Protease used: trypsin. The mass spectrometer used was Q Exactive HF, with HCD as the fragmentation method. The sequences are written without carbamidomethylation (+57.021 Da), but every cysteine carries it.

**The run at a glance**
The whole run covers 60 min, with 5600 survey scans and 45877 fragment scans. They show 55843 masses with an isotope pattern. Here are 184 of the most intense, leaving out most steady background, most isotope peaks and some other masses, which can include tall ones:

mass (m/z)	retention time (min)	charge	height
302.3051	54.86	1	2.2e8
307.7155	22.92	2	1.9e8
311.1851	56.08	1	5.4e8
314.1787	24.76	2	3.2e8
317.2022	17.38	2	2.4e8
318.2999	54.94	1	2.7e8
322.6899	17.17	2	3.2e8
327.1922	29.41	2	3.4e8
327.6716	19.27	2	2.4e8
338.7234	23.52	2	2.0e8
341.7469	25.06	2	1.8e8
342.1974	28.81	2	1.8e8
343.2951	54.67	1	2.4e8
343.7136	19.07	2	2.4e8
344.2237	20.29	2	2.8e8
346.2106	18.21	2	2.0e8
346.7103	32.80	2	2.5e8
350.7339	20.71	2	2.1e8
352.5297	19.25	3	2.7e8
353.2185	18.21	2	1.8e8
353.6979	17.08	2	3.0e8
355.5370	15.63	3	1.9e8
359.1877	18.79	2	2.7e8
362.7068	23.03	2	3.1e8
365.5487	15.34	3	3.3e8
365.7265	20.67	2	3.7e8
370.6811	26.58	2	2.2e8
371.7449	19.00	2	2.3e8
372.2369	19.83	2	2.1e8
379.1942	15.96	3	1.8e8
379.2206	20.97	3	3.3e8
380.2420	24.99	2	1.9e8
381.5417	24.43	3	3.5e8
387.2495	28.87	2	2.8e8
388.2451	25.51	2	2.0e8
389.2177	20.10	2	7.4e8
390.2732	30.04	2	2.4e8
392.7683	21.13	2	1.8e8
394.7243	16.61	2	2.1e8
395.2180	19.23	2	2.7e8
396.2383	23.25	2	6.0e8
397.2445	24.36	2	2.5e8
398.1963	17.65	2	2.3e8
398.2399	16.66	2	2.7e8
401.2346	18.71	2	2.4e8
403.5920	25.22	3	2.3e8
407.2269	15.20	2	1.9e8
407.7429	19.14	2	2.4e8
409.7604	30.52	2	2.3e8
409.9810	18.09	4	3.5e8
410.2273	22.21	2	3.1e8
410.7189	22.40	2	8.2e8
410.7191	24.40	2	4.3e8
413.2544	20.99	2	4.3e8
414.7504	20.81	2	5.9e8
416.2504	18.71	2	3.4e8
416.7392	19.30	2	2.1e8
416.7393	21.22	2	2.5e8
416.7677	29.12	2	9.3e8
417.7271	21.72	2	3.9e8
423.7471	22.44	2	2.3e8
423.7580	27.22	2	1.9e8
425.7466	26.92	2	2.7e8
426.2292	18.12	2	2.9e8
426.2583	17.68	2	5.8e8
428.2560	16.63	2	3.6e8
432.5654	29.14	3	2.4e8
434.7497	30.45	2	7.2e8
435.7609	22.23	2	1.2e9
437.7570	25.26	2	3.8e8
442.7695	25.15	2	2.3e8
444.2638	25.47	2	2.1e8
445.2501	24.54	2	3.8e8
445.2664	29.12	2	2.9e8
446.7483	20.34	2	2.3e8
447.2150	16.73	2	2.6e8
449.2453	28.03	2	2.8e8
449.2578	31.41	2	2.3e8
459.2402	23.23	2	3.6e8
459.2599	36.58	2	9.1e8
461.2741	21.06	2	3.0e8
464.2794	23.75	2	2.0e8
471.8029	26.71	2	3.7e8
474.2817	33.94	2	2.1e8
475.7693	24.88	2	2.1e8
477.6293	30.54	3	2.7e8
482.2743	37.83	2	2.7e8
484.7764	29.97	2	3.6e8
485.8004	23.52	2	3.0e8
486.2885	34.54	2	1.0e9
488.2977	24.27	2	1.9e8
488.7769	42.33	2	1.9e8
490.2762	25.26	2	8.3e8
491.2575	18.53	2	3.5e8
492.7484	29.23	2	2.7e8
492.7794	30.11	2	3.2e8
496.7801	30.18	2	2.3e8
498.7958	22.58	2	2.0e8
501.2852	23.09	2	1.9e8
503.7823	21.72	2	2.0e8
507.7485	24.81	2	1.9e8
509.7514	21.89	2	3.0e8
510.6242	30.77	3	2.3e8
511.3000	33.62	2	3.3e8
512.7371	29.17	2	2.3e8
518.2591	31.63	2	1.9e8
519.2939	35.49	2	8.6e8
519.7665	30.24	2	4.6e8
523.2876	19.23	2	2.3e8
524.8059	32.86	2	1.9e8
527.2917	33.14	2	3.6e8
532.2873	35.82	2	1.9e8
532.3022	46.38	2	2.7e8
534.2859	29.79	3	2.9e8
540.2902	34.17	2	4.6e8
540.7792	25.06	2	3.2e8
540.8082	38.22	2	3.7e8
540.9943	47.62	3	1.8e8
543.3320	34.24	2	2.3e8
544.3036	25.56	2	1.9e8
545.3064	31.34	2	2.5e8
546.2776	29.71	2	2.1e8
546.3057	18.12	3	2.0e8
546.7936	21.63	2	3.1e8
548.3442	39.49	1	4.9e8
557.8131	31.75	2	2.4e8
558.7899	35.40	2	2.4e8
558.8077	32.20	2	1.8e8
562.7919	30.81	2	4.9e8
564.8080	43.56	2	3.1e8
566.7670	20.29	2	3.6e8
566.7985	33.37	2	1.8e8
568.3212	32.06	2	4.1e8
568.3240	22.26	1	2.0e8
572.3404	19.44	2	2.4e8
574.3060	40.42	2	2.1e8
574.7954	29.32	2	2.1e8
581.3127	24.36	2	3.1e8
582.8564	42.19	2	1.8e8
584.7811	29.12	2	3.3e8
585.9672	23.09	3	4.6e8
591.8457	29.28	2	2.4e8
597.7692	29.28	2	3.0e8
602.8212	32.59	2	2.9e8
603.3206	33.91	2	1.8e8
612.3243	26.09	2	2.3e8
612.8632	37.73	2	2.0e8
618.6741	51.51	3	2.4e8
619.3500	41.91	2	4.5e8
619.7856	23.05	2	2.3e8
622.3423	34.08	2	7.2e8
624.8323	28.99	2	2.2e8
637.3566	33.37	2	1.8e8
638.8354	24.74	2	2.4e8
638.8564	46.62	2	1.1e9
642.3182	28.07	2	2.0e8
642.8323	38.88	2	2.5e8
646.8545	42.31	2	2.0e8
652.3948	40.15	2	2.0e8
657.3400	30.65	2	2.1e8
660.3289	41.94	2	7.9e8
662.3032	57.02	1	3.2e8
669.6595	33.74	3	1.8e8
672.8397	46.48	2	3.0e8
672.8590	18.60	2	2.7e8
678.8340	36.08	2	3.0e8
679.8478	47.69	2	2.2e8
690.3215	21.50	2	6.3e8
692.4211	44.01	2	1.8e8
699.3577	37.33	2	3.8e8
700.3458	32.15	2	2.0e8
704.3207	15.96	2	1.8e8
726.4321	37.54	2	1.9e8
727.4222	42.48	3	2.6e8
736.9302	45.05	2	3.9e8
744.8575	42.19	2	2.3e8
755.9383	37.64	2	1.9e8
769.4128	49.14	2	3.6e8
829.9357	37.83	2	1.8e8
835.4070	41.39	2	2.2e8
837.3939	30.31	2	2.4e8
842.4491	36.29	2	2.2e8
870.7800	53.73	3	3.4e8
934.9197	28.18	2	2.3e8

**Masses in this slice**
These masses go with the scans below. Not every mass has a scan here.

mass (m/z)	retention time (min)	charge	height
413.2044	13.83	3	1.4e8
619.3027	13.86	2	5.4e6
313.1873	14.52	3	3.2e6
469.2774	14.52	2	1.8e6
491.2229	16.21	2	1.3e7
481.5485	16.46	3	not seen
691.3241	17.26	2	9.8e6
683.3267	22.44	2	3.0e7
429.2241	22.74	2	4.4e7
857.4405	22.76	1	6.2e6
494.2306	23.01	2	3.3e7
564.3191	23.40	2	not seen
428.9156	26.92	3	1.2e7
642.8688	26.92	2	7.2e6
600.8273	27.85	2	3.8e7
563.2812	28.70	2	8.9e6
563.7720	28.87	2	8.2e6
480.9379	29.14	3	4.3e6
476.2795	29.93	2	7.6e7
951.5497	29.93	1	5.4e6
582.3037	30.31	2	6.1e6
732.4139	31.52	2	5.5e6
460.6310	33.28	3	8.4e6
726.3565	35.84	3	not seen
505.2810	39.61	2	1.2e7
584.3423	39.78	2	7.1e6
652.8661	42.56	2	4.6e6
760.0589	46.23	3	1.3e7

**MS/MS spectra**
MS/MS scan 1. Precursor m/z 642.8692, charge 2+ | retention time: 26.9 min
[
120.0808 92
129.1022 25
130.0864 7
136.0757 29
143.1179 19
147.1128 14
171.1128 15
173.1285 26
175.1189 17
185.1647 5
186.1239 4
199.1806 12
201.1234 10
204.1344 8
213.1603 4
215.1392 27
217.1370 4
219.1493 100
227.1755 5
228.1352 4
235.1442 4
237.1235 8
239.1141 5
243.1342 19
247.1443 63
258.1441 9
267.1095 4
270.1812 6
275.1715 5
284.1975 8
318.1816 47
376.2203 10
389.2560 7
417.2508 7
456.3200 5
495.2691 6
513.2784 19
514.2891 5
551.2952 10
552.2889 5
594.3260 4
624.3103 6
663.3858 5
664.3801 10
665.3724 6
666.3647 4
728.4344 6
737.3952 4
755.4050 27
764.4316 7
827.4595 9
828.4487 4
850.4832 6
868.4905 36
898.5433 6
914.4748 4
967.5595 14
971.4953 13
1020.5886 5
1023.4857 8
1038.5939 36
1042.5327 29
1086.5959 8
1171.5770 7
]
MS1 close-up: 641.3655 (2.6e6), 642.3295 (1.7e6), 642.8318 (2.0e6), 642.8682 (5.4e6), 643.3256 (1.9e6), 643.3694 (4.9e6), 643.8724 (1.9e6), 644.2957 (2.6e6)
Matches:
#1 FVAVLIEHTAGK, almost certain
Fragment assignments: 147.11 is y1; 204.13 is y2; 275.17 is y3; 376.22 is y4; 513.28 is y5; 755.41 is y7; 868.49 is y8; 967.56 is y9; 1038.59 is y10; 247.14 is b2; 318.18 is b3; 417.25 is b4; 129.10 is y1-H2O; 130.09 is y1-NH3; 186.12 is y2-H2O; 258.14 is y3-NH3; 495.27 is y5-H2O; 624.31 is y6-H2O; 737.40 is y7-H2O; 850.48 is y8-H2O; 1020.59 is y10-H2O; 219.15 is a2; 389.26 is a4; 143.12 is int(VA-CO); 171.11 is int(VA); 185.16 is int(VL-CO); 199.18 is int(LI-CO); 213.16 is int(VL); 215.14 is int(IE-CO); 227.18 is int(LI); 239.11 is int(HT); 243.13 is int(IE); 267.11 is int(EH); 270.18 is int(VAV); 284.20 is int(AVL); 120.08 is imm(F)

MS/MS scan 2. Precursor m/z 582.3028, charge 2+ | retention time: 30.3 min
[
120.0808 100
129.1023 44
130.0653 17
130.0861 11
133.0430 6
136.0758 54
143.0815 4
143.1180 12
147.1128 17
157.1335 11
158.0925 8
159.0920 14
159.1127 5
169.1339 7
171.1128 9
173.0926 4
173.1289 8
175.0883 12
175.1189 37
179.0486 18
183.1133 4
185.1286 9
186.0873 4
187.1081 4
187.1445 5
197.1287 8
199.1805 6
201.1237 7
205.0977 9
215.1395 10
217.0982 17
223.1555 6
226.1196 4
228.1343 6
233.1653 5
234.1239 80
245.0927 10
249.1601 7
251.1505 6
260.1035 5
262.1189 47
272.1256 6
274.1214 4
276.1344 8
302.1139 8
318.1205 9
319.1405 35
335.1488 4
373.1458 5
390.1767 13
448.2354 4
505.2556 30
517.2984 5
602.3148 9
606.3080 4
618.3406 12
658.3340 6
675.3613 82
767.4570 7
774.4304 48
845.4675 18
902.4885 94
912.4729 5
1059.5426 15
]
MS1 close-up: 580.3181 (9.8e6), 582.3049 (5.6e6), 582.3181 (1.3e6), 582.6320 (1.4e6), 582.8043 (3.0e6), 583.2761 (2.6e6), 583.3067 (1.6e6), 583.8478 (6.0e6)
Matches:
#1 NFGAVGIGLCR, almost certain
Fragment assignments: 175.12 is y1; 335.15 is y2; 448.24 is y3; 505.26 is y4; 618.34 is y5; 675.36 is y6; 774.43 is y7; 845.47 is y8; 902.49 is y9; 262.12 is b2; 319.14 is b3; 390.18 is b4; 158.09 is y1-NH3; 318.12 is y2-NH3; 658.33 is y6-NH3; 245.09 is b2-NH3; 302.11 is b3-NH3; 234.12 is a2; 143.12 is int(AV-CO); 171.11 is int(AV); 205.10 is int(FG); 228.13 is int(GAV); 274.12 is int(LC); 276.13 is int(FGA); 120.08 is imm(F); 133.04 is imm(C(cam))

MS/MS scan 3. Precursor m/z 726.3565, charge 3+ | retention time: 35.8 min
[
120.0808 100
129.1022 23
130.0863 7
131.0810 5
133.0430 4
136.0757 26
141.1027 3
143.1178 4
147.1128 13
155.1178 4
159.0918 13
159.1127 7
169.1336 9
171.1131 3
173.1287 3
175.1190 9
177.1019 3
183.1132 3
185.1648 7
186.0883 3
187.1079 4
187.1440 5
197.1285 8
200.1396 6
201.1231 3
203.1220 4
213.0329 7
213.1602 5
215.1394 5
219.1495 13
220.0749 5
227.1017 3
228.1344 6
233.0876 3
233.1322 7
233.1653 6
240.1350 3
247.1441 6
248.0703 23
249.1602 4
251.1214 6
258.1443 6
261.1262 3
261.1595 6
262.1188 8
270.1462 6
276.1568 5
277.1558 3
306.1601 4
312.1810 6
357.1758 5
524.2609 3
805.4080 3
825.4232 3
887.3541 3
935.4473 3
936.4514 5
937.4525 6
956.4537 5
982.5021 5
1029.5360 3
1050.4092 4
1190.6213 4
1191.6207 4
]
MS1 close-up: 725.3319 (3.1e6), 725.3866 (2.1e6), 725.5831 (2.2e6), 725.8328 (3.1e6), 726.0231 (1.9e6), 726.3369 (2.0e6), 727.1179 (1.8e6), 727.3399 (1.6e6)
Matches:
#1 VFFNIEANANVMSDKFNSK at M+2, more likely than not
Fragment assignments: 147.11 is y1; 312.18 is y5++; 825.42 is y7; 956.45 is y8; 247.14 is b2; 935.45 is b8; 129.10 is y1-H2O; 130.09 is y1-NH3; 219.15 is a2; 357.18 is int(NIE); 120.08 is imm(F); 936.45 is b8 13C; 937.45 is b8 13C2

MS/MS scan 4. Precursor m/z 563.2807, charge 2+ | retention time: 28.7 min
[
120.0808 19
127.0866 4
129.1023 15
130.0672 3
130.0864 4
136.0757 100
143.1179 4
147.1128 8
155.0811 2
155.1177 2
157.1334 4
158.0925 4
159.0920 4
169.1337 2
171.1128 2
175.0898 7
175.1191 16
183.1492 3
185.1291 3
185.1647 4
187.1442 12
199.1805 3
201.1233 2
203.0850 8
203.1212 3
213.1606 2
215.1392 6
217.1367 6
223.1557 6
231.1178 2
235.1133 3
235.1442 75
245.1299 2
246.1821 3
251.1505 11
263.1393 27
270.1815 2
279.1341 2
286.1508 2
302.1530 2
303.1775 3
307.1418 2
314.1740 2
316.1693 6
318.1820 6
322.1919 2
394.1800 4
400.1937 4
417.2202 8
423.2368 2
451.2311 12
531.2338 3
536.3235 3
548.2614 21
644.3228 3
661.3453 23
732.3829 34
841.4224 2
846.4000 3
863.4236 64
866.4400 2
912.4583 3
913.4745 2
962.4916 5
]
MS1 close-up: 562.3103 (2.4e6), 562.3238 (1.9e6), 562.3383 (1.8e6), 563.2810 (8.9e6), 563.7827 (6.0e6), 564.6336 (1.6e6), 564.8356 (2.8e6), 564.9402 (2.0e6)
Matches:
#1 YVMALMNGAR, almost certain
Fragment assignments: 175.12 is y1; 303.18 is y3; 417.22 is y4; 548.26 is y5; 661.35 is y6; 732.38 is y7; 863.42 is y8; 962.49 is y9; 263.14 is b2; 394.18 is b3; 158.09 is y1-NH3; 286.15 is y3-NH3; 400.19 is y4-NH3; 531.23 is y5-NH3; 644.32 is y6-NH3; 846.40 is y8-NH3; 245.13 is b2-H2O; 235.14 is a2; 157.13 is int(AL-CO); 175.09 is int(MA-CO); 185.13 is int(AL); 203.09 is int(MA); 203.12 is int(VM-CO); 231.12 is int(VM); 302.15 is int(VMA); 316.17 is int(MAL); 136.08 is imm(Y)

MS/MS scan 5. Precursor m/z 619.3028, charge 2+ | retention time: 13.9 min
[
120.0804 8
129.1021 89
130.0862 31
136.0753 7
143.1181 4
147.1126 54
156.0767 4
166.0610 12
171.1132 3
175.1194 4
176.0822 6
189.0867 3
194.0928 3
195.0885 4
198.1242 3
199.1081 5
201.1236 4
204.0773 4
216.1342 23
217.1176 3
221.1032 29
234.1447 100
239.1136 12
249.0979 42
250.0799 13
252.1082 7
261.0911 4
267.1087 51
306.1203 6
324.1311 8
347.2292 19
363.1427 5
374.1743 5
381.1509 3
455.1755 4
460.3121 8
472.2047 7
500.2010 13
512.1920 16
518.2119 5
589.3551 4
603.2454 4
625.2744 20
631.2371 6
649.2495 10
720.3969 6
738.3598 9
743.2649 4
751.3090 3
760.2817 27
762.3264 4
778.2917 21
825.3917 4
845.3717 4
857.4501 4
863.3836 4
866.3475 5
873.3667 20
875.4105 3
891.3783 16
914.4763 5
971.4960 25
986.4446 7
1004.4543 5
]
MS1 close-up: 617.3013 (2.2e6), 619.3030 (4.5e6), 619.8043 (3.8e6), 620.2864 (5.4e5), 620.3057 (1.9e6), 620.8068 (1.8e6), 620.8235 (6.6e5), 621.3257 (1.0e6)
Matches:
#1 EHGGHMEIISK, almost certain
Fragment assignments: 147.11 is y1; 234.14 is y2; 347.23 is y3; 460.31 is y4; 589.36 is y5; 720.40 is y6; 857.45 is y7; 914.48 is y8; 971.50 is y9; 267.11 is b2; 324.13 is b3; 381.15 is b4; 518.21 is b5; 649.25 is b6; 778.29 is b7; 891.38 is b8; 1004.45 is b9; 129.10 is y1-H2O; 130.09 is y1-NH3; 216.13 is y2-H2O; 217.12 is y2-NH3; 249.10 is b2-H2O; 306.12 is b3-H2O; 363.14 is b4-H2O; 500.20 is b5-H2O; 631.24 is b6-H2O; 760.28 is b7-H2O; 873.37 is b8-H2O; 986.44 is b9-H2O; 239.11 is a2; 863.38 is a8; 195.09 is int(HG); 201.12 is int(IS); 252.11 is int(HGG); 261.09 is int(ME); 374.17 is int(MEI)

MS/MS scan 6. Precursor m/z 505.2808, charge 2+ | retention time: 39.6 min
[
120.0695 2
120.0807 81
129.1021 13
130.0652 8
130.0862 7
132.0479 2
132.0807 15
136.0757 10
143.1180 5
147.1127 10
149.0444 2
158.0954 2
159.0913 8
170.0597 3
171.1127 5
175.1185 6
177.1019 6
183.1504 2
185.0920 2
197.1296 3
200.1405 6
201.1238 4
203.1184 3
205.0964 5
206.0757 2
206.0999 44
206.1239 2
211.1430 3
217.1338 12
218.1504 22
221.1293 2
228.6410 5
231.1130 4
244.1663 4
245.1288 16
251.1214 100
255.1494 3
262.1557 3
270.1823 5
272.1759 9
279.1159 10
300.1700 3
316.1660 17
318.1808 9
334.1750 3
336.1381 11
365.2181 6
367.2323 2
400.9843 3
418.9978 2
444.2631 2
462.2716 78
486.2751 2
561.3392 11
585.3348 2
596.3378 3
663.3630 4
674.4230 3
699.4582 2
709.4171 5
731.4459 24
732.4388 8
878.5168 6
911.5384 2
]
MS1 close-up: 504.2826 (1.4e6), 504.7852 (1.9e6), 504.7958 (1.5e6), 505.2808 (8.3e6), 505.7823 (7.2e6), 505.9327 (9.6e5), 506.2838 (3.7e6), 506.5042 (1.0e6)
Matches:
#1 MFGLVPFAK, almost certain
Fragment assignments: 147.11 is y1; 218.15 is y2; 365.22 is y3; 462.27 is y4; 561.34 is y5; 674.42 is y6; 731.45 is y7; 878.52 is y8; 279.12 is b2; 336.14 is b3; 129.10 is y1-H2O; 130.09 is y1-NH3; 200.14 is y2-H2O; 201.12 is y2-NH3; 444.26 is y4-H2O; 251.12 is a2; 143.12 is int(GL-CO); 171.11 is int(GL); 177.10 is int(FG-CO); 197.13 is int(VP); 205.10 is int(FG); 217.13 is int(PF-CO); 245.13 is int(PF); 270.18 is int(GLV); 316.17 is int(PFA); 318.18 is int(FGL); 367.23 is int(GLVP); 120.08 is imm(F)

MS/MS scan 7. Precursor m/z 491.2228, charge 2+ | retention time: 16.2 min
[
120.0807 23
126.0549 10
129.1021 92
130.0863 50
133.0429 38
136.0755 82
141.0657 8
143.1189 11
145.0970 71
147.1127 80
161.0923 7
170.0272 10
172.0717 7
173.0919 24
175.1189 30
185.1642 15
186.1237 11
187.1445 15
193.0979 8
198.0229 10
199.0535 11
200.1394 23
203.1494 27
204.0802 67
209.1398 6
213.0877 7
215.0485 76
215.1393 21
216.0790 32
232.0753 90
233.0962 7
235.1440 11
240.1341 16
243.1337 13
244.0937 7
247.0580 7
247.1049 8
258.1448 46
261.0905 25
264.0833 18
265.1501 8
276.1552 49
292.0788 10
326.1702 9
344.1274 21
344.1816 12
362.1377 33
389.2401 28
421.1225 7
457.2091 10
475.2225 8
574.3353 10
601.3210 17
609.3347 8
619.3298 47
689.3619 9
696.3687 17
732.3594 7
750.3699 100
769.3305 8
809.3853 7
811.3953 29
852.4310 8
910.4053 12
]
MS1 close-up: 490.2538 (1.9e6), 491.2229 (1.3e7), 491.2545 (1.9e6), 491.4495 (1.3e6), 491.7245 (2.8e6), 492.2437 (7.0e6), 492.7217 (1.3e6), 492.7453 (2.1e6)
Matches:
#1 ACMETLEK, almost certain
Fragment assignments: 147.11 is y1; 276.16 is y2; 389.24 is y3; 619.33 is y5; 750.37 is y6; 910.41 is y7; 232.08 is b2; 129.10 is y1-H2O; 130.09 is y1-NH3; 258.14 is y2-H2O; 601.32 is y5-H2O; 732.36 is y6-H2O; 204.08 is a2; 326.17 is int(ETL-H2O); 344.13 is int(MET-H2O); 344.18 is int(ETL); 362.14 is int(MET); 421.12 is int(CME); 475.22 is int(METL); 133.04 is imm(C(cam))

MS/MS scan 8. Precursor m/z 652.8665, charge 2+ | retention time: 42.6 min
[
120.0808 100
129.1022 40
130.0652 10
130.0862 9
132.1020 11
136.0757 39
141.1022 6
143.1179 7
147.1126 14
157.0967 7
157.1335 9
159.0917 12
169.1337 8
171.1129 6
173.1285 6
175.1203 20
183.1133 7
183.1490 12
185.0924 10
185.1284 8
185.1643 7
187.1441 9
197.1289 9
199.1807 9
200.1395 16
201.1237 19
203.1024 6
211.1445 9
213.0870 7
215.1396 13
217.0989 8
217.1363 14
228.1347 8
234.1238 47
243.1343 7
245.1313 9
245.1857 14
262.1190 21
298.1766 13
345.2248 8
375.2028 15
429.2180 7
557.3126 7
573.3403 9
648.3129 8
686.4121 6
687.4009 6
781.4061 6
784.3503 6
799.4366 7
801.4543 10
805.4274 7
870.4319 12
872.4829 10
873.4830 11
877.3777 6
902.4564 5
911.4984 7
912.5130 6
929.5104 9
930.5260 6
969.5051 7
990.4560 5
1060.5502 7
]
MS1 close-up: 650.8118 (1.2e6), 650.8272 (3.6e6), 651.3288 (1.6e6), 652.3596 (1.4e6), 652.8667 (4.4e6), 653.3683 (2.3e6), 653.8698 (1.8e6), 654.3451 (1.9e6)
Matches:
#1 NFLEKPVTMLL, almost certain
Fragment assignments: 132.10 is y1; 245.19 is y2; 930.53 is y8; 262.12 is b2; 375.20 is b3; 929.51 is b8; 1060.55 is b9; 911.50 is b8-H2O; 234.12 is a2; 298.18 is int(PVT); 429.22 is int(PVTM); 120.08 is imm(F)

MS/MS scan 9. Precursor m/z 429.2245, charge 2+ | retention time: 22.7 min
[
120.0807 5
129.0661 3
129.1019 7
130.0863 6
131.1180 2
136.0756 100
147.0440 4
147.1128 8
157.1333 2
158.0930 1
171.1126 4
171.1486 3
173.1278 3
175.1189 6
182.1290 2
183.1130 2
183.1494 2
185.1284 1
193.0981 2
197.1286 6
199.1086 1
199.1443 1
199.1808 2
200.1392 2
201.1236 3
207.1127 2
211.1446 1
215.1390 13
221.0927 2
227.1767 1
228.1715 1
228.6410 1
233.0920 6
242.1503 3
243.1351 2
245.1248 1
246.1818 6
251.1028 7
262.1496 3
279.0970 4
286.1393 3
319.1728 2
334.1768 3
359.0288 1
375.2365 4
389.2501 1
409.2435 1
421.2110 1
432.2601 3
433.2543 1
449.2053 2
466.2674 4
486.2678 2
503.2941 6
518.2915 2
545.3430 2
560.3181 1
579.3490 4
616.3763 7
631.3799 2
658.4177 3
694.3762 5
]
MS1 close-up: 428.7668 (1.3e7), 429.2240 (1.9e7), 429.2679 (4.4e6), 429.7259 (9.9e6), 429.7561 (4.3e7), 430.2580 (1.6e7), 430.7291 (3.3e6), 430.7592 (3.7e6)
Matches:
#1 YDLGYVK, almost certain
Fragment assignments: 147.11 is y1; 246.18 is y2; 409.24 is y3; 466.27 is y4; 579.35 is y5; 694.38 is y6; 279.10 is b2; 449.21 is b4; 129.10 is y1-H2O; 130.09 is y1-NH3; 228.17 is y2-H2O; 251.10 is a2; 421.21 is a4; 171.11 is int(LG); 193.10 is int(GY-CO); 221.09 is int(GY); 286.14 is int(DLG); 334.18 is int(LGY); 136.08 is imm(Y)

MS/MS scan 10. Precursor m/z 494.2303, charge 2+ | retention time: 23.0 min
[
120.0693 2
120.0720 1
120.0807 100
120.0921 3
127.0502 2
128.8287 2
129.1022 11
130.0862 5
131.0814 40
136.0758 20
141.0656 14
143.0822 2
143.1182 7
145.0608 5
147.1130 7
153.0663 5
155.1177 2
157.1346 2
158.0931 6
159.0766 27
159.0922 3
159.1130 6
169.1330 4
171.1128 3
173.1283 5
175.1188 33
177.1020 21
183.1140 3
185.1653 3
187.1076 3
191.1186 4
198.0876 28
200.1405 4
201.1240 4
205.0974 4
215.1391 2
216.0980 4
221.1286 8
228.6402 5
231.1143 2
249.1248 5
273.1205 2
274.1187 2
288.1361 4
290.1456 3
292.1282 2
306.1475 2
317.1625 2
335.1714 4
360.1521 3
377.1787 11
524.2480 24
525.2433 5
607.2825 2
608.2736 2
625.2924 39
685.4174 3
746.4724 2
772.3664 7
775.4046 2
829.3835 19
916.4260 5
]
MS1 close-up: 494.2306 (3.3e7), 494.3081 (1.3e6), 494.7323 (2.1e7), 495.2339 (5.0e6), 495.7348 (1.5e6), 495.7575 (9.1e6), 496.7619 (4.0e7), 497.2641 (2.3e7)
Matches:
#1 ASGFTFSDR, almost certain
Fragment assignments: 175.12 is y1; 290.15 is y2; 377.18 is y3; 524.25 is y4; 625.29 is y5; 772.37 is y6; 829.38 is y7; 916.43 is y8; 159.08 is b2; 216.10 is b3; 158.09 is y1-NH3; 273.12 is y2-NH3; 360.15 is y3-NH3; 607.28 is y5-H2O; 608.27 is y5-NH3; 141.07 is b2-H2O; 198.09 is b3-H2O; 131.08 is a2; 127.05 is int(SG-H2O); 145.06 is int(SG); 177.10 is int(GF-CO); 205.10 is int(GF); 221.13 is int(FT-CO); 231.11 is int(FT-H2O); 249.12 is int(FT); 274.12 is int(SGF-H2O); 288.14 is int(GFT-H2O); 292.13 is int(SGF); 306.15 is int(GFT); 120.08 is imm(F)

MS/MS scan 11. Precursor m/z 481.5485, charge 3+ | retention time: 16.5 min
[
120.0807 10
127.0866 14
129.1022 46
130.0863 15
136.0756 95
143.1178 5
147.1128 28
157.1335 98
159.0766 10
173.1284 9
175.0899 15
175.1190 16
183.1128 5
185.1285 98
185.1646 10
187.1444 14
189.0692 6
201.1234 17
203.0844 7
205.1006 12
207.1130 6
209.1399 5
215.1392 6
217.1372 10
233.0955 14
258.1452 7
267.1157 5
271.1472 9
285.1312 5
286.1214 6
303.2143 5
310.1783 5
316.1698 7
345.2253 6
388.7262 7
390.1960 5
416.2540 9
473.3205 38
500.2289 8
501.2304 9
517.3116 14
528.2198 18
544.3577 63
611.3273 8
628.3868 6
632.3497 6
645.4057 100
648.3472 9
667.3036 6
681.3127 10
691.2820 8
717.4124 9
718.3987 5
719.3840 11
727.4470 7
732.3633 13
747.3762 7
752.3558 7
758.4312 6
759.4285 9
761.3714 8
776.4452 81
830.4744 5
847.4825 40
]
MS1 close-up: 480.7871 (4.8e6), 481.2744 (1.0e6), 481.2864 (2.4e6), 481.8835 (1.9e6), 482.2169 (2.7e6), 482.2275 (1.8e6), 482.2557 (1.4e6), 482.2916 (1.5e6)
Matches:
#1 HFDGAYAYQNEK, almost certain
Fragment assignments: 147.11 is y1; 390.20 is y3; 681.31 is y5; 752.36 is y6; 285.13 is b2; 528.22 is b5; 691.28 is b6; 129.10 is y1-H2O; 130.09 is y1-NH3; 258.15 is y2-H2O; 501.23 is y4-NH3; 120.08 is imm(F); 136.08 is imm(Y)

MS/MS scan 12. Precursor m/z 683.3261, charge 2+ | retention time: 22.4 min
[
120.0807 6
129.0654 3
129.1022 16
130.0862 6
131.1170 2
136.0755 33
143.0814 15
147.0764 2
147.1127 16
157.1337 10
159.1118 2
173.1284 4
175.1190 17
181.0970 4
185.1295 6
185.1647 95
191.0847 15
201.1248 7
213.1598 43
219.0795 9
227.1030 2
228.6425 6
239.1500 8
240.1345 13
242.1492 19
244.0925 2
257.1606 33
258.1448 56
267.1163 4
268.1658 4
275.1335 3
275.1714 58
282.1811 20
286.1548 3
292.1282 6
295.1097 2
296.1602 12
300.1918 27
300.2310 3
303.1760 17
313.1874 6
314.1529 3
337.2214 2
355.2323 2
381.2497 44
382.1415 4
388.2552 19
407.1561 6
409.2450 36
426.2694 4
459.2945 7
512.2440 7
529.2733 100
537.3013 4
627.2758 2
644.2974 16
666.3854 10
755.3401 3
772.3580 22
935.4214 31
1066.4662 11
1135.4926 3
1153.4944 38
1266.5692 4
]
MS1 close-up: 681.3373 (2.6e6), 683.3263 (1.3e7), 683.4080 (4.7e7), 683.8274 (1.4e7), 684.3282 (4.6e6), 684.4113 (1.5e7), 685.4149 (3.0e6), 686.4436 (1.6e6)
Matches:
#1 VLSMYQDPEQR, almost certain
Fragment assignments: 175.12 is y1; 303.18 is y2; 529.27 is y4; 644.30 is y5; 772.36 is y6; 935.42 is y7; 1066.47 is y8; 1153.49 is y9; 1266.57 is y10; 213.16 is b2; 300.19 is b3; 512.24 is y4-NH3; 627.28 is y5-NH3; 1135.49 is y9-H2O; 282.18 is b3-H2O; 185.16 is a2; 173.13 is int(LS-CO); 191.08 is int(SM-CO); 201.12 is int(LS); 219.08 is int(SM); 227.10 is int(PE); 244.09 is int(QD); 267.12 is int(MY-CO); 292.13 is int(YQ); 295.11 is int(MY); 382.14 is int(SMY); 407.16 is int(YQD); 136.08 is imm(Y)

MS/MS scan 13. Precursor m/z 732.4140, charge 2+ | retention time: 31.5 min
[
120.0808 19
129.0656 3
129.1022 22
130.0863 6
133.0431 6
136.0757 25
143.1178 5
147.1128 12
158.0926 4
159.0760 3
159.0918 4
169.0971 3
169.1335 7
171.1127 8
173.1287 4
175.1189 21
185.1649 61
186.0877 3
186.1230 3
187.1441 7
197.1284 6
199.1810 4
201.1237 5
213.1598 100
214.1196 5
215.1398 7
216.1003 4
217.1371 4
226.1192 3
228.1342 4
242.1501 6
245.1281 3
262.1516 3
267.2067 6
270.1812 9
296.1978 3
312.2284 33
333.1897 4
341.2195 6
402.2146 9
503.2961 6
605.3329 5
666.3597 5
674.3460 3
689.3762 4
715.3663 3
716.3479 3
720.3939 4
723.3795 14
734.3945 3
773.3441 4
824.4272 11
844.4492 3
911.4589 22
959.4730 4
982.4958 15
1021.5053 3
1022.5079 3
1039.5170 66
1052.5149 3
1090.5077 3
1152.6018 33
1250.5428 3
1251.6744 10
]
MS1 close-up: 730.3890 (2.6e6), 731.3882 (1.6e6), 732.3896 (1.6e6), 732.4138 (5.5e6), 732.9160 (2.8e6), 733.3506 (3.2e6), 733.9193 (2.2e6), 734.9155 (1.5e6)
Matches:
#1 VLVIGASTGYGLASR, more likely than not
#2 VLVLGASTGYGLASR, less likely
Fragment assignments, taking the likeliest candidate: 175.12 is y1; 262.15 is y2; 333.19 is y3; 503.30 is y5; 666.36 is y6; 723.38 is y7; 824.43 is y8; 911.46 is y9; 982.50 is y10; 1039.52 is y11; 1152.60 is y12; 1251.67 is y13; 213.16 is b2; 312.23 is b3; 158.09 is y1-NH3; 245.13 is y2-NH3; 1021.51 is y11-H2O; 185.16 is a2; 129.07 is int(GA); 143.12 is int(IG-CO); 159.08 is int(AS); 171.11 is int(IG); 216.10 is int(GAS); 242.15 is int(IGA); 270.18 is int(VIG); 341.22 is int(VIGA); 136.08 is imm(Y); 1022.51 is y11-H2O 13C
Probable co-eluting peptide: TLCMDAVQQWGR, charge 2, m/z 732.84; its peaks: 215.14 is b2; 844.45 is y7; 959.47 is y8; 1090.51 is y9; 1250.54 is y10

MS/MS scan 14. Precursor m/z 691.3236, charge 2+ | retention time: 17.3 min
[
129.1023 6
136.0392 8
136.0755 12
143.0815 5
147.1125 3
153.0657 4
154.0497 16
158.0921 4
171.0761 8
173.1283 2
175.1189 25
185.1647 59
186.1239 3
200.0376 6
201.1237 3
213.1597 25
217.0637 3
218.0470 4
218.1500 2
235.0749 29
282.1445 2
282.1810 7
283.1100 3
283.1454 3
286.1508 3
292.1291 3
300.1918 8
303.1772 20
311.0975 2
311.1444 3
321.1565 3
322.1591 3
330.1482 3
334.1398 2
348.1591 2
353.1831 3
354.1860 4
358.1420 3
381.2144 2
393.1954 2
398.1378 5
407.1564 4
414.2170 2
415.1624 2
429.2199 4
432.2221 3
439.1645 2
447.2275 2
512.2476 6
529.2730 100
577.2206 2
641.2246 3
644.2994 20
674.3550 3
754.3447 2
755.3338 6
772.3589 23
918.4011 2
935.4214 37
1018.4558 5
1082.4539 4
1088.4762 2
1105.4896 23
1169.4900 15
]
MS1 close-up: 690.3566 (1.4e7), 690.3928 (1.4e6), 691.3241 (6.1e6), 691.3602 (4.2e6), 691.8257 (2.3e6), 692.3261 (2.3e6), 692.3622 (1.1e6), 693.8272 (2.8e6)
Compared with scan 12, this peptide measures about 16.00 Da heavier. The peaks in common include scan 12's b2, b3, y1, y2, y4, y5, y6 and y7. Shifted by that mass: scan 12's y8 to 1082.45, y9 to 1169.49.
Matches:
#1 VLSM(ox)YQDPEQR, almost certain
Fragment assignments: 175.12 is y1; 303.18 is y2; 432.22 is y3; 529.27 is y4; 644.30 is y5; 772.36 is y6; 935.42 is y7; 1082.45 is y8; 1169.49 is y9; 213.16 is b2; 300.19 is b3; 447.23 is b4; 158.09 is y1-NH3; 286.15 is y2-NH3; 512.25 is y4-NH3; 754.34 is y6-H2O; 755.33 is y6-NH3; 918.40 is y7-NH3; 1018.46 is y8-CH4SO; 1105.49 is y9-CH4SO; 282.18 is b3-H2O; 429.22 is b4-H2O; 674.36 is b6-CH4SO; 185.16 is a2; 173.13 is int(LS-CO); 201.12 is int(LS); 217.06 is int(SM(ox)-H2O); 235.07 is int(SM(ox)); 292.13 is int(YQ); 330.15 is int(LSM(ox)-H2O); 348.16 is int(LSM(ox)); 398.14 is int(SM(ox)Y); 407.16 is int(YQD); 439.16 is int(M(ox)YQ); 136.08 is imm(Y)

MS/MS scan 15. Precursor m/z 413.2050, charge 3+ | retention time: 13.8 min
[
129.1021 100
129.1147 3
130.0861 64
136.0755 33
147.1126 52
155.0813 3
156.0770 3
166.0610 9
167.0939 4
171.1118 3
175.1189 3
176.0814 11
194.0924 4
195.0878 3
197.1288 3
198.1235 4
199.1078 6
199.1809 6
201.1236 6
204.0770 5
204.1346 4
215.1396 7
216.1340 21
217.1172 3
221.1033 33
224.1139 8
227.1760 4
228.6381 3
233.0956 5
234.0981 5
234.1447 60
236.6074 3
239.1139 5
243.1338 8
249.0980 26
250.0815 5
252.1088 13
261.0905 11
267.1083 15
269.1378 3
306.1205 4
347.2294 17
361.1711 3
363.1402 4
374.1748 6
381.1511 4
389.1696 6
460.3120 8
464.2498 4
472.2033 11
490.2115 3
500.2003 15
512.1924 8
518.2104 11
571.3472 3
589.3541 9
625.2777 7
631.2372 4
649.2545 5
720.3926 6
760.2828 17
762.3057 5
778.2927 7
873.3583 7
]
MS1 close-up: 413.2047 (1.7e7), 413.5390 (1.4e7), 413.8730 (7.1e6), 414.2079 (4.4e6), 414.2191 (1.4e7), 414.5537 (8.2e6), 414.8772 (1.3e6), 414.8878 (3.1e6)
The same neutral mass as scan 5, at another charge and at about the same time. The peaks in common include scan 5's b6, b7, y1, y2, y3, y4, y5 and y6.
Matches:
#1 EHGGHMEIISK, almost certain
Fragment assignments: 147.11 is y1; 234.14 is y2; 347.23 is y3; 460.31 is y4; 589.35 is y5; 720.39 is y6; 267.11 is b2; 381.15 is b4; 518.21 is b5; 649.25 is b6; 778.29 is b7; 129.10 is y1-H2O; 130.09 is y1-NH3; 216.13 is y2-H2O; 217.12 is y2-NH3; 571.35 is y5-H2O; 249.10 is b2-H2O; 306.12 is b3-H2O; 363.14 is b4-H2O; 500.20 is b5-H2O; 631.24 is b6-H2O; 760.28 is b7-H2O; 873.36 is b8-H2O; 239.11 is a2; 490.21 is a5; 167.09 is int(HG-CO); 195.09 is int(HG); 199.18 is int(II-CO); 201.12 is int(IS); 215.14 is int(EI-CO); 227.18 is int(II); 233.10 is int(ME-CO); 243.13 is int(EI); 252.11 is int(HGG); 261.09 is int(ME); 374.17 is int(MEI); 389.17 is int(HGGH)

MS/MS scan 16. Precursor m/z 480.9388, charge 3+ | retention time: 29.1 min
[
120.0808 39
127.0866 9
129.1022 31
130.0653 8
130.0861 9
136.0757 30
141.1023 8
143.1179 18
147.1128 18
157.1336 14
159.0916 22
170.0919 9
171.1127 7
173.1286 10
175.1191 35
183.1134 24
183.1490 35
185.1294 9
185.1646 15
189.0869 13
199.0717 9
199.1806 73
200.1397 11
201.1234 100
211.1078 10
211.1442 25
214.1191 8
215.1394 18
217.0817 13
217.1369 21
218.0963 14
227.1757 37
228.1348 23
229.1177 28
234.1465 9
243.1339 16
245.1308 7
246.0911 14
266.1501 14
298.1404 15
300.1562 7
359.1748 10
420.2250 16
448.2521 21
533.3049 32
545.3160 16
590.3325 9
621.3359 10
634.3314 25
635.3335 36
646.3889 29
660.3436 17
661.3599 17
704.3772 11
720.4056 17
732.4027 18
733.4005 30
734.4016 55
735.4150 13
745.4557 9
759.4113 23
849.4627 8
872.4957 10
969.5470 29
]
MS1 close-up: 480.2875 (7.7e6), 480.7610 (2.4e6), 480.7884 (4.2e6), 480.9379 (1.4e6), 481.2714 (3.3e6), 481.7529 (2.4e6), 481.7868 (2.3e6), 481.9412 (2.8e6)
Matches:
#1 LNMLPLVDKNQR, almost certain
Fragment assignments: 175.12 is y1; 545.32 is y4; 660.34 is y5; 759.41 is y6; 872.50 is y7; 969.55 is y8; 228.13 is b2; 359.17 is b3; 533.30 is y9-NH3++; 211.11 is b2-NH3; 200.14 is a2

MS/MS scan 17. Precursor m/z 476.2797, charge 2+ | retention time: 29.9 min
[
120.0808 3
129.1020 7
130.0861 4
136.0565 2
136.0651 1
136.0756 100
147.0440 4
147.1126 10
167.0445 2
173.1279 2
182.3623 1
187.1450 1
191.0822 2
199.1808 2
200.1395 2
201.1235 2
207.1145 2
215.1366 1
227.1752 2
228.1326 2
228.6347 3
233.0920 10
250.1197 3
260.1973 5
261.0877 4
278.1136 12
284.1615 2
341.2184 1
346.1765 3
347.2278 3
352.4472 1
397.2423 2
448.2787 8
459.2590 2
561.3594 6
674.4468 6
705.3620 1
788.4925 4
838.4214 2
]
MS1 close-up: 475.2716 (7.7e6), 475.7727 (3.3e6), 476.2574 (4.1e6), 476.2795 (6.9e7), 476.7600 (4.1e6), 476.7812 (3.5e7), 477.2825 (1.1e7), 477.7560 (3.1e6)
Matches:
#1 YNLITSLK, almost certain
Fragment assignments: 147.11 is y1; 260.20 is y2; 347.23 is y3; 448.28 is y4; 561.36 is y5; 674.45 is y6; 788.49 is y7; 278.11 is b2; 129.10 is y1-H2O; 130.09 is y1-NH3; 261.09 is b2-NH3; 250.12 is a2; 173.13 is int(SL-CO); 199.18 is int(LI-CO); 200.14 is int(NL-CO); 201.12 is int(SL); 227.18 is int(LI); 228.13 is int(NL); 341.22 is int(NLI); 136.08 is imm(Y)

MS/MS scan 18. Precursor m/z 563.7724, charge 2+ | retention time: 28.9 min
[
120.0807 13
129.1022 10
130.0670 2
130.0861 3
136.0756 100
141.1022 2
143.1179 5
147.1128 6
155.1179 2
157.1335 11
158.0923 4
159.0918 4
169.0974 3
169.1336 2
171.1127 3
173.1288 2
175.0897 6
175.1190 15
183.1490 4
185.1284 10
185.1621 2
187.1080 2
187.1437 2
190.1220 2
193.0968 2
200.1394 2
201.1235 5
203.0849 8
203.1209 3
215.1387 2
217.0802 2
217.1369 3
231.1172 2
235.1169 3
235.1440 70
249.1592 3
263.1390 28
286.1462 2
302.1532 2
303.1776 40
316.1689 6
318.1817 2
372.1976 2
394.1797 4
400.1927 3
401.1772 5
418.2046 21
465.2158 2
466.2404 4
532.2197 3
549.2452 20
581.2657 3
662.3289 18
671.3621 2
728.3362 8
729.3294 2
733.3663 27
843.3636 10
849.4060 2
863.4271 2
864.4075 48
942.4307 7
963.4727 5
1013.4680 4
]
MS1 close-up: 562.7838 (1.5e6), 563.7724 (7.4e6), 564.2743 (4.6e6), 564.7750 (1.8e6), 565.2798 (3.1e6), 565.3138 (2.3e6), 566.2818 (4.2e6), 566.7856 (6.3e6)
Compared with scan 4, this peptide measures about 0.98 Da heavier. Recurring here: that scan's b2, b3, y1 and y3. Moved by the same mass: scan 4's y4 to 418.20, y5 to 549.25, y6 to 662.33, y7 to 733.37, y8 to 864.41.
Matches:
#1 YVMALMN(deam)GAR, almost certain
Fragment assignments: 175.12 is y1; 303.18 is y3; 418.20 is y4; 549.25 is y5; 662.33 is y6; 733.37 is y7; 864.41 is y8; 963.47 is y9; 263.14 is b2; 394.18 is b3; 465.22 is b4; 158.09 is y1-NH3; 400.19 is y4-H2O; 401.18 is y4-NH3; 532.22 is y5-NH3; 235.14 is a2; 157.13 is int(AL-CO); 175.09 is int(MA-CO); 185.13 is int(AL); 203.08 is int(MA); 203.12 is int(VM-CO); 231.12 is int(VM); 302.15 is int(VMA); 316.17 is int(MAL); 136.08 is imm(Y)

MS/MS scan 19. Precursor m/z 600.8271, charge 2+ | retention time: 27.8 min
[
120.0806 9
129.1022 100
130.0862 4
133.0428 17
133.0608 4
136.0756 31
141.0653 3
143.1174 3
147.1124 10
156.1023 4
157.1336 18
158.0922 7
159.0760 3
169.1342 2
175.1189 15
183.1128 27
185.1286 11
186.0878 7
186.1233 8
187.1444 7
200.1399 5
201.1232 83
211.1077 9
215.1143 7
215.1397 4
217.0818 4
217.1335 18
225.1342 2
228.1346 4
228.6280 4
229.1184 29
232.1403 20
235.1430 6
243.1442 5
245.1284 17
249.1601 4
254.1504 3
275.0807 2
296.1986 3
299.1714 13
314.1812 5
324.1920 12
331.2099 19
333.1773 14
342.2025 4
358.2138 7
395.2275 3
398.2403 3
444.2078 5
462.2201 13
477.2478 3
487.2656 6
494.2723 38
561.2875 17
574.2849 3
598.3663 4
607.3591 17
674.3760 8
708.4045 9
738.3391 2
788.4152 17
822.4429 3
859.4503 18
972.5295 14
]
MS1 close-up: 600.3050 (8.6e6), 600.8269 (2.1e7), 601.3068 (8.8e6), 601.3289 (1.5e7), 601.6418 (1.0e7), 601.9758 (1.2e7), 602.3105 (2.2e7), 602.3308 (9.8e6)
Matches:
#1 EVLANIVEGEK, almost certain
Fragment assignments: 147.11 is y1; 333.18 is y3; 462.22 is y4; 561.29 is y5; 674.38 is y6; 788.42 is y7; 859.45 is y8; 972.53 is y9; 229.12 is b2; 342.20 is b3; 129.10 is y1-H2O; 130.09 is y1-NH3; 444.21 is y4-H2O; 211.11 is b2-H2O; 324.19 is b3-H2O; 395.23 is b4-H2O; 201.12 is a2; 299.17 is int(LAN); 398.24 is int(VLAN)

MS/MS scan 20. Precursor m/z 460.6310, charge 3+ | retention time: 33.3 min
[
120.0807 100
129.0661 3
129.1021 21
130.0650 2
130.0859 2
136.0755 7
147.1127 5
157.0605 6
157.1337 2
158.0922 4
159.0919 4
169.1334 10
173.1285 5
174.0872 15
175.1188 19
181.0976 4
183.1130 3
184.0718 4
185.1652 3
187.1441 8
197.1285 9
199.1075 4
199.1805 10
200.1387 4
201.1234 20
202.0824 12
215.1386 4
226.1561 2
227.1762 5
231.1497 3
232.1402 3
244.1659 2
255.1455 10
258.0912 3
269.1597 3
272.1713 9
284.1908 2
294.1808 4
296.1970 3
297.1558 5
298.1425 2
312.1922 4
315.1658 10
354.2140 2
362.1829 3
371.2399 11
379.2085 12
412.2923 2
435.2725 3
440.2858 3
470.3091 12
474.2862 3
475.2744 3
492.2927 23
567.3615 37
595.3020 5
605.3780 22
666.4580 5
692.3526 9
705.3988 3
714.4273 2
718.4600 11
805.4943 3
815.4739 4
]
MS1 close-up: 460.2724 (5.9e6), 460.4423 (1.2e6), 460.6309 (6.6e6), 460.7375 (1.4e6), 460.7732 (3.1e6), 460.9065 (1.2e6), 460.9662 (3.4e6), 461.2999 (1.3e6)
Matches:
#1 ILKPTIFPVVPR, almost certain
Fragment assignments: 175.12 is y1; 272.17 is y2; 371.24 is y3; 470.31 is y4; 567.36 is y5; 714.43 is y6; 227.18 is b2; 666.46 is b6; 158.09 is y1-NH3; 255.15 is y2-NH3; 354.21 is y3-NH3; 169.13 is b3-H2O++; 199.18 is a2; 181.10 is int(PT-H2O); 187.14 is int(TI-CO); 197.13 is int(PV); 199.11 is int(PT); 215.14 is int(TI); 226.16 is int(KP); 294.18 is int(PTI-H2O); 296.20 is int(PVV); 312.19 is int(PTI); 440.29 is int(LKPT); 120.08 is imm(F)

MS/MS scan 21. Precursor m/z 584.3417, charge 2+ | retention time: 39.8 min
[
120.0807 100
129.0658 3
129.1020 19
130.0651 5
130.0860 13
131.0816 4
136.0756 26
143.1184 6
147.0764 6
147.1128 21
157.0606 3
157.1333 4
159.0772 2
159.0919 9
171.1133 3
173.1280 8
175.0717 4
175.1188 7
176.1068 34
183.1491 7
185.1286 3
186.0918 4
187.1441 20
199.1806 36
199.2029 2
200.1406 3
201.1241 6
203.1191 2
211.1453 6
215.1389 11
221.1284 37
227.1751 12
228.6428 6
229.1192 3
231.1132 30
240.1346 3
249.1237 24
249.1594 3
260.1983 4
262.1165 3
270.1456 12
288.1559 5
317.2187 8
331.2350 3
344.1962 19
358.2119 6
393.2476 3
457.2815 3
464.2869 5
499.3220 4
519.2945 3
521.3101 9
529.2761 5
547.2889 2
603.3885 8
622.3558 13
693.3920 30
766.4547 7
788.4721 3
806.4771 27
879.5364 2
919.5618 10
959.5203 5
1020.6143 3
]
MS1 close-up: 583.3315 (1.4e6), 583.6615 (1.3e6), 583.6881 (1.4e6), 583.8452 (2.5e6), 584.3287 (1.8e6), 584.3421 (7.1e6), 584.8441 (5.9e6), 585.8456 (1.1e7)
Matches:
#1 FTILATGFGIK, almost certain
Fragment assignments: 147.11 is y1; 260.20 is y2; 317.22 is y3; 464.29 is y4; 521.31 is y5; 622.36 is y6; 693.39 is y7; 806.48 is y8; 919.56 is y9; 1020.61 is y10; 249.12 is b2; 129.10 is y1-H2O; 130.09 is y1-NH3; 788.47 is y8-H2O; 231.11 is b2-H2O; 344.20 is b3-H2O; 457.28 is b4-H2O; 221.13 is a2; 131.08 is int(TG-CO); 143.12 is int(GI-CO); 157.13 is int(LA-CO); 159.08 is int(TG); 171.11 is int(GI); 185.13 is int(LA); 187.14 is int(TI-CO); 199.18 is int(IL-CO); 215.14 is int(TI); 227.18 is int(IL); 262.12 is int(GFG); 120.08 is imm(F)

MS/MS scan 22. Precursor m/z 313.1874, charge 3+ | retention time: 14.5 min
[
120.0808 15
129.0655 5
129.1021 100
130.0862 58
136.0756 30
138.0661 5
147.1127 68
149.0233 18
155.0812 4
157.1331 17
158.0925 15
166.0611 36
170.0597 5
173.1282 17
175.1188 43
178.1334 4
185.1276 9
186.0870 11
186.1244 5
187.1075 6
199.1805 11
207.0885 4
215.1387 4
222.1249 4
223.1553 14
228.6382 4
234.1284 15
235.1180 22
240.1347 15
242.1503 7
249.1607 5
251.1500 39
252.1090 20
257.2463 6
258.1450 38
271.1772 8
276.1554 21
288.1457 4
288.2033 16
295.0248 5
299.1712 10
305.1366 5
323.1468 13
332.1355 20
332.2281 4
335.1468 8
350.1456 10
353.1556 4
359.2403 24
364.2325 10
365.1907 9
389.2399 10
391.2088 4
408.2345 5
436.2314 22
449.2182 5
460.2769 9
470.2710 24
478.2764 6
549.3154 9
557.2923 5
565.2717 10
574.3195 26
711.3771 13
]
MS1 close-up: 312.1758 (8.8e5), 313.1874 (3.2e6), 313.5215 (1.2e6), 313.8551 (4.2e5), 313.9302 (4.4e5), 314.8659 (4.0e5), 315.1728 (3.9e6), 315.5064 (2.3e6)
Matches:
#1 HLLNEALK, highly likely
Fragment assignments: 147.11 is y1; 460.28 is y4; 574.32 is y5; 251.15 is b2; 364.23 is b3; 478.28 is b4; 129.10 is y1-H2O; 130.09 is y1-NH3; 557.29 is y5-NH3; 223.16 is a2

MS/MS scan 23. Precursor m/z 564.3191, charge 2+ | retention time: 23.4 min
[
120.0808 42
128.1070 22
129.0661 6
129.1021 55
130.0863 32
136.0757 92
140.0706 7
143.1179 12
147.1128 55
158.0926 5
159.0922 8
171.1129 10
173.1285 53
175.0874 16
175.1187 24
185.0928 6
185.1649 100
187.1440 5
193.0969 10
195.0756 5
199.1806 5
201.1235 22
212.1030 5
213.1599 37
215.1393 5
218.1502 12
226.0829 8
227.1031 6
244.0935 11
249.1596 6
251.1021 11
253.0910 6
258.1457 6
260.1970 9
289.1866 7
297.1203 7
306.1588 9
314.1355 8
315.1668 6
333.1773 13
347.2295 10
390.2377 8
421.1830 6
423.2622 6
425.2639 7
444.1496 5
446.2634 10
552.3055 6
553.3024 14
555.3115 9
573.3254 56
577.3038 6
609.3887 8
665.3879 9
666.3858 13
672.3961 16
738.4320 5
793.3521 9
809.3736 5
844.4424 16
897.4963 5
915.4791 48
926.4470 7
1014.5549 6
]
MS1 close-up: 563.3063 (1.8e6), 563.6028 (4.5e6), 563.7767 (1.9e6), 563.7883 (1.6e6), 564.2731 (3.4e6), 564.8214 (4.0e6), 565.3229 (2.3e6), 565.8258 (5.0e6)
Matches:
#1 IVAGDVPESLK, almost certain
Fragment assignments: 147.11 is y1; 260.20 is y2; 347.23 is y3; 573.33 is y5; 672.40 is y6; 844.44 is y8; 915.48 is y9; 1014.55 is y10; 213.16 is b2; 555.31 is b6; 129.10 is y1-H2O; 130.09 is y1-NH3; 185.16 is a2; 244.09 is int(AGD); 314.14 is int(PES)

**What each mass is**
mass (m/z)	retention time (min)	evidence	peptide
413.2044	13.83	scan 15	EHGGHMEIISK
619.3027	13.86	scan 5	EHGGHMEIISK
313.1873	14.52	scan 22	HLLNEALK
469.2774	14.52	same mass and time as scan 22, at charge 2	HLLNEALK
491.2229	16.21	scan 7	ACMETLEK
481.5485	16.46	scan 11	HFDGAYAYQNEK
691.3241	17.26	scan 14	VLSM(ox)YQDPEQR
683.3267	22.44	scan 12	VLSMYQDPEQR
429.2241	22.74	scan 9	YDLGYVK
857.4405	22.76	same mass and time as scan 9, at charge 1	YDLGYVK
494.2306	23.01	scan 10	ASGFTFSDR
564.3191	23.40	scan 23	IVAGDVPESLK
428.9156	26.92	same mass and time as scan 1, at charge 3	FVAVLIEHTAGK
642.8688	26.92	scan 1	FVAVLIEHTAGK
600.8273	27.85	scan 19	EVLANIVEGEK
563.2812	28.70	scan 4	YVMALMNGAR
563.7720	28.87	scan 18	YVMALMN(deam)GAR
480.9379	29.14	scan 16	LNMLPLVDKNQR
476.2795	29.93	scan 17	YNLITSLK
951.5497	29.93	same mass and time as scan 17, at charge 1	YNLITSLK
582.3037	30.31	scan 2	NFGAVGIGLCR
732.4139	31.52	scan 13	VLVIGASTGYGLASR (I or L uncertain)
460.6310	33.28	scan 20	ILKPTIFPVVPR
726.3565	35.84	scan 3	VFFNIEANANVMSDKFNSK at M+2 (uncertain)
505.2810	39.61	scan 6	MFGLVPFAK
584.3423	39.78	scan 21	FTILATGFGIK
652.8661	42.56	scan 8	NFLEKPVTMLL
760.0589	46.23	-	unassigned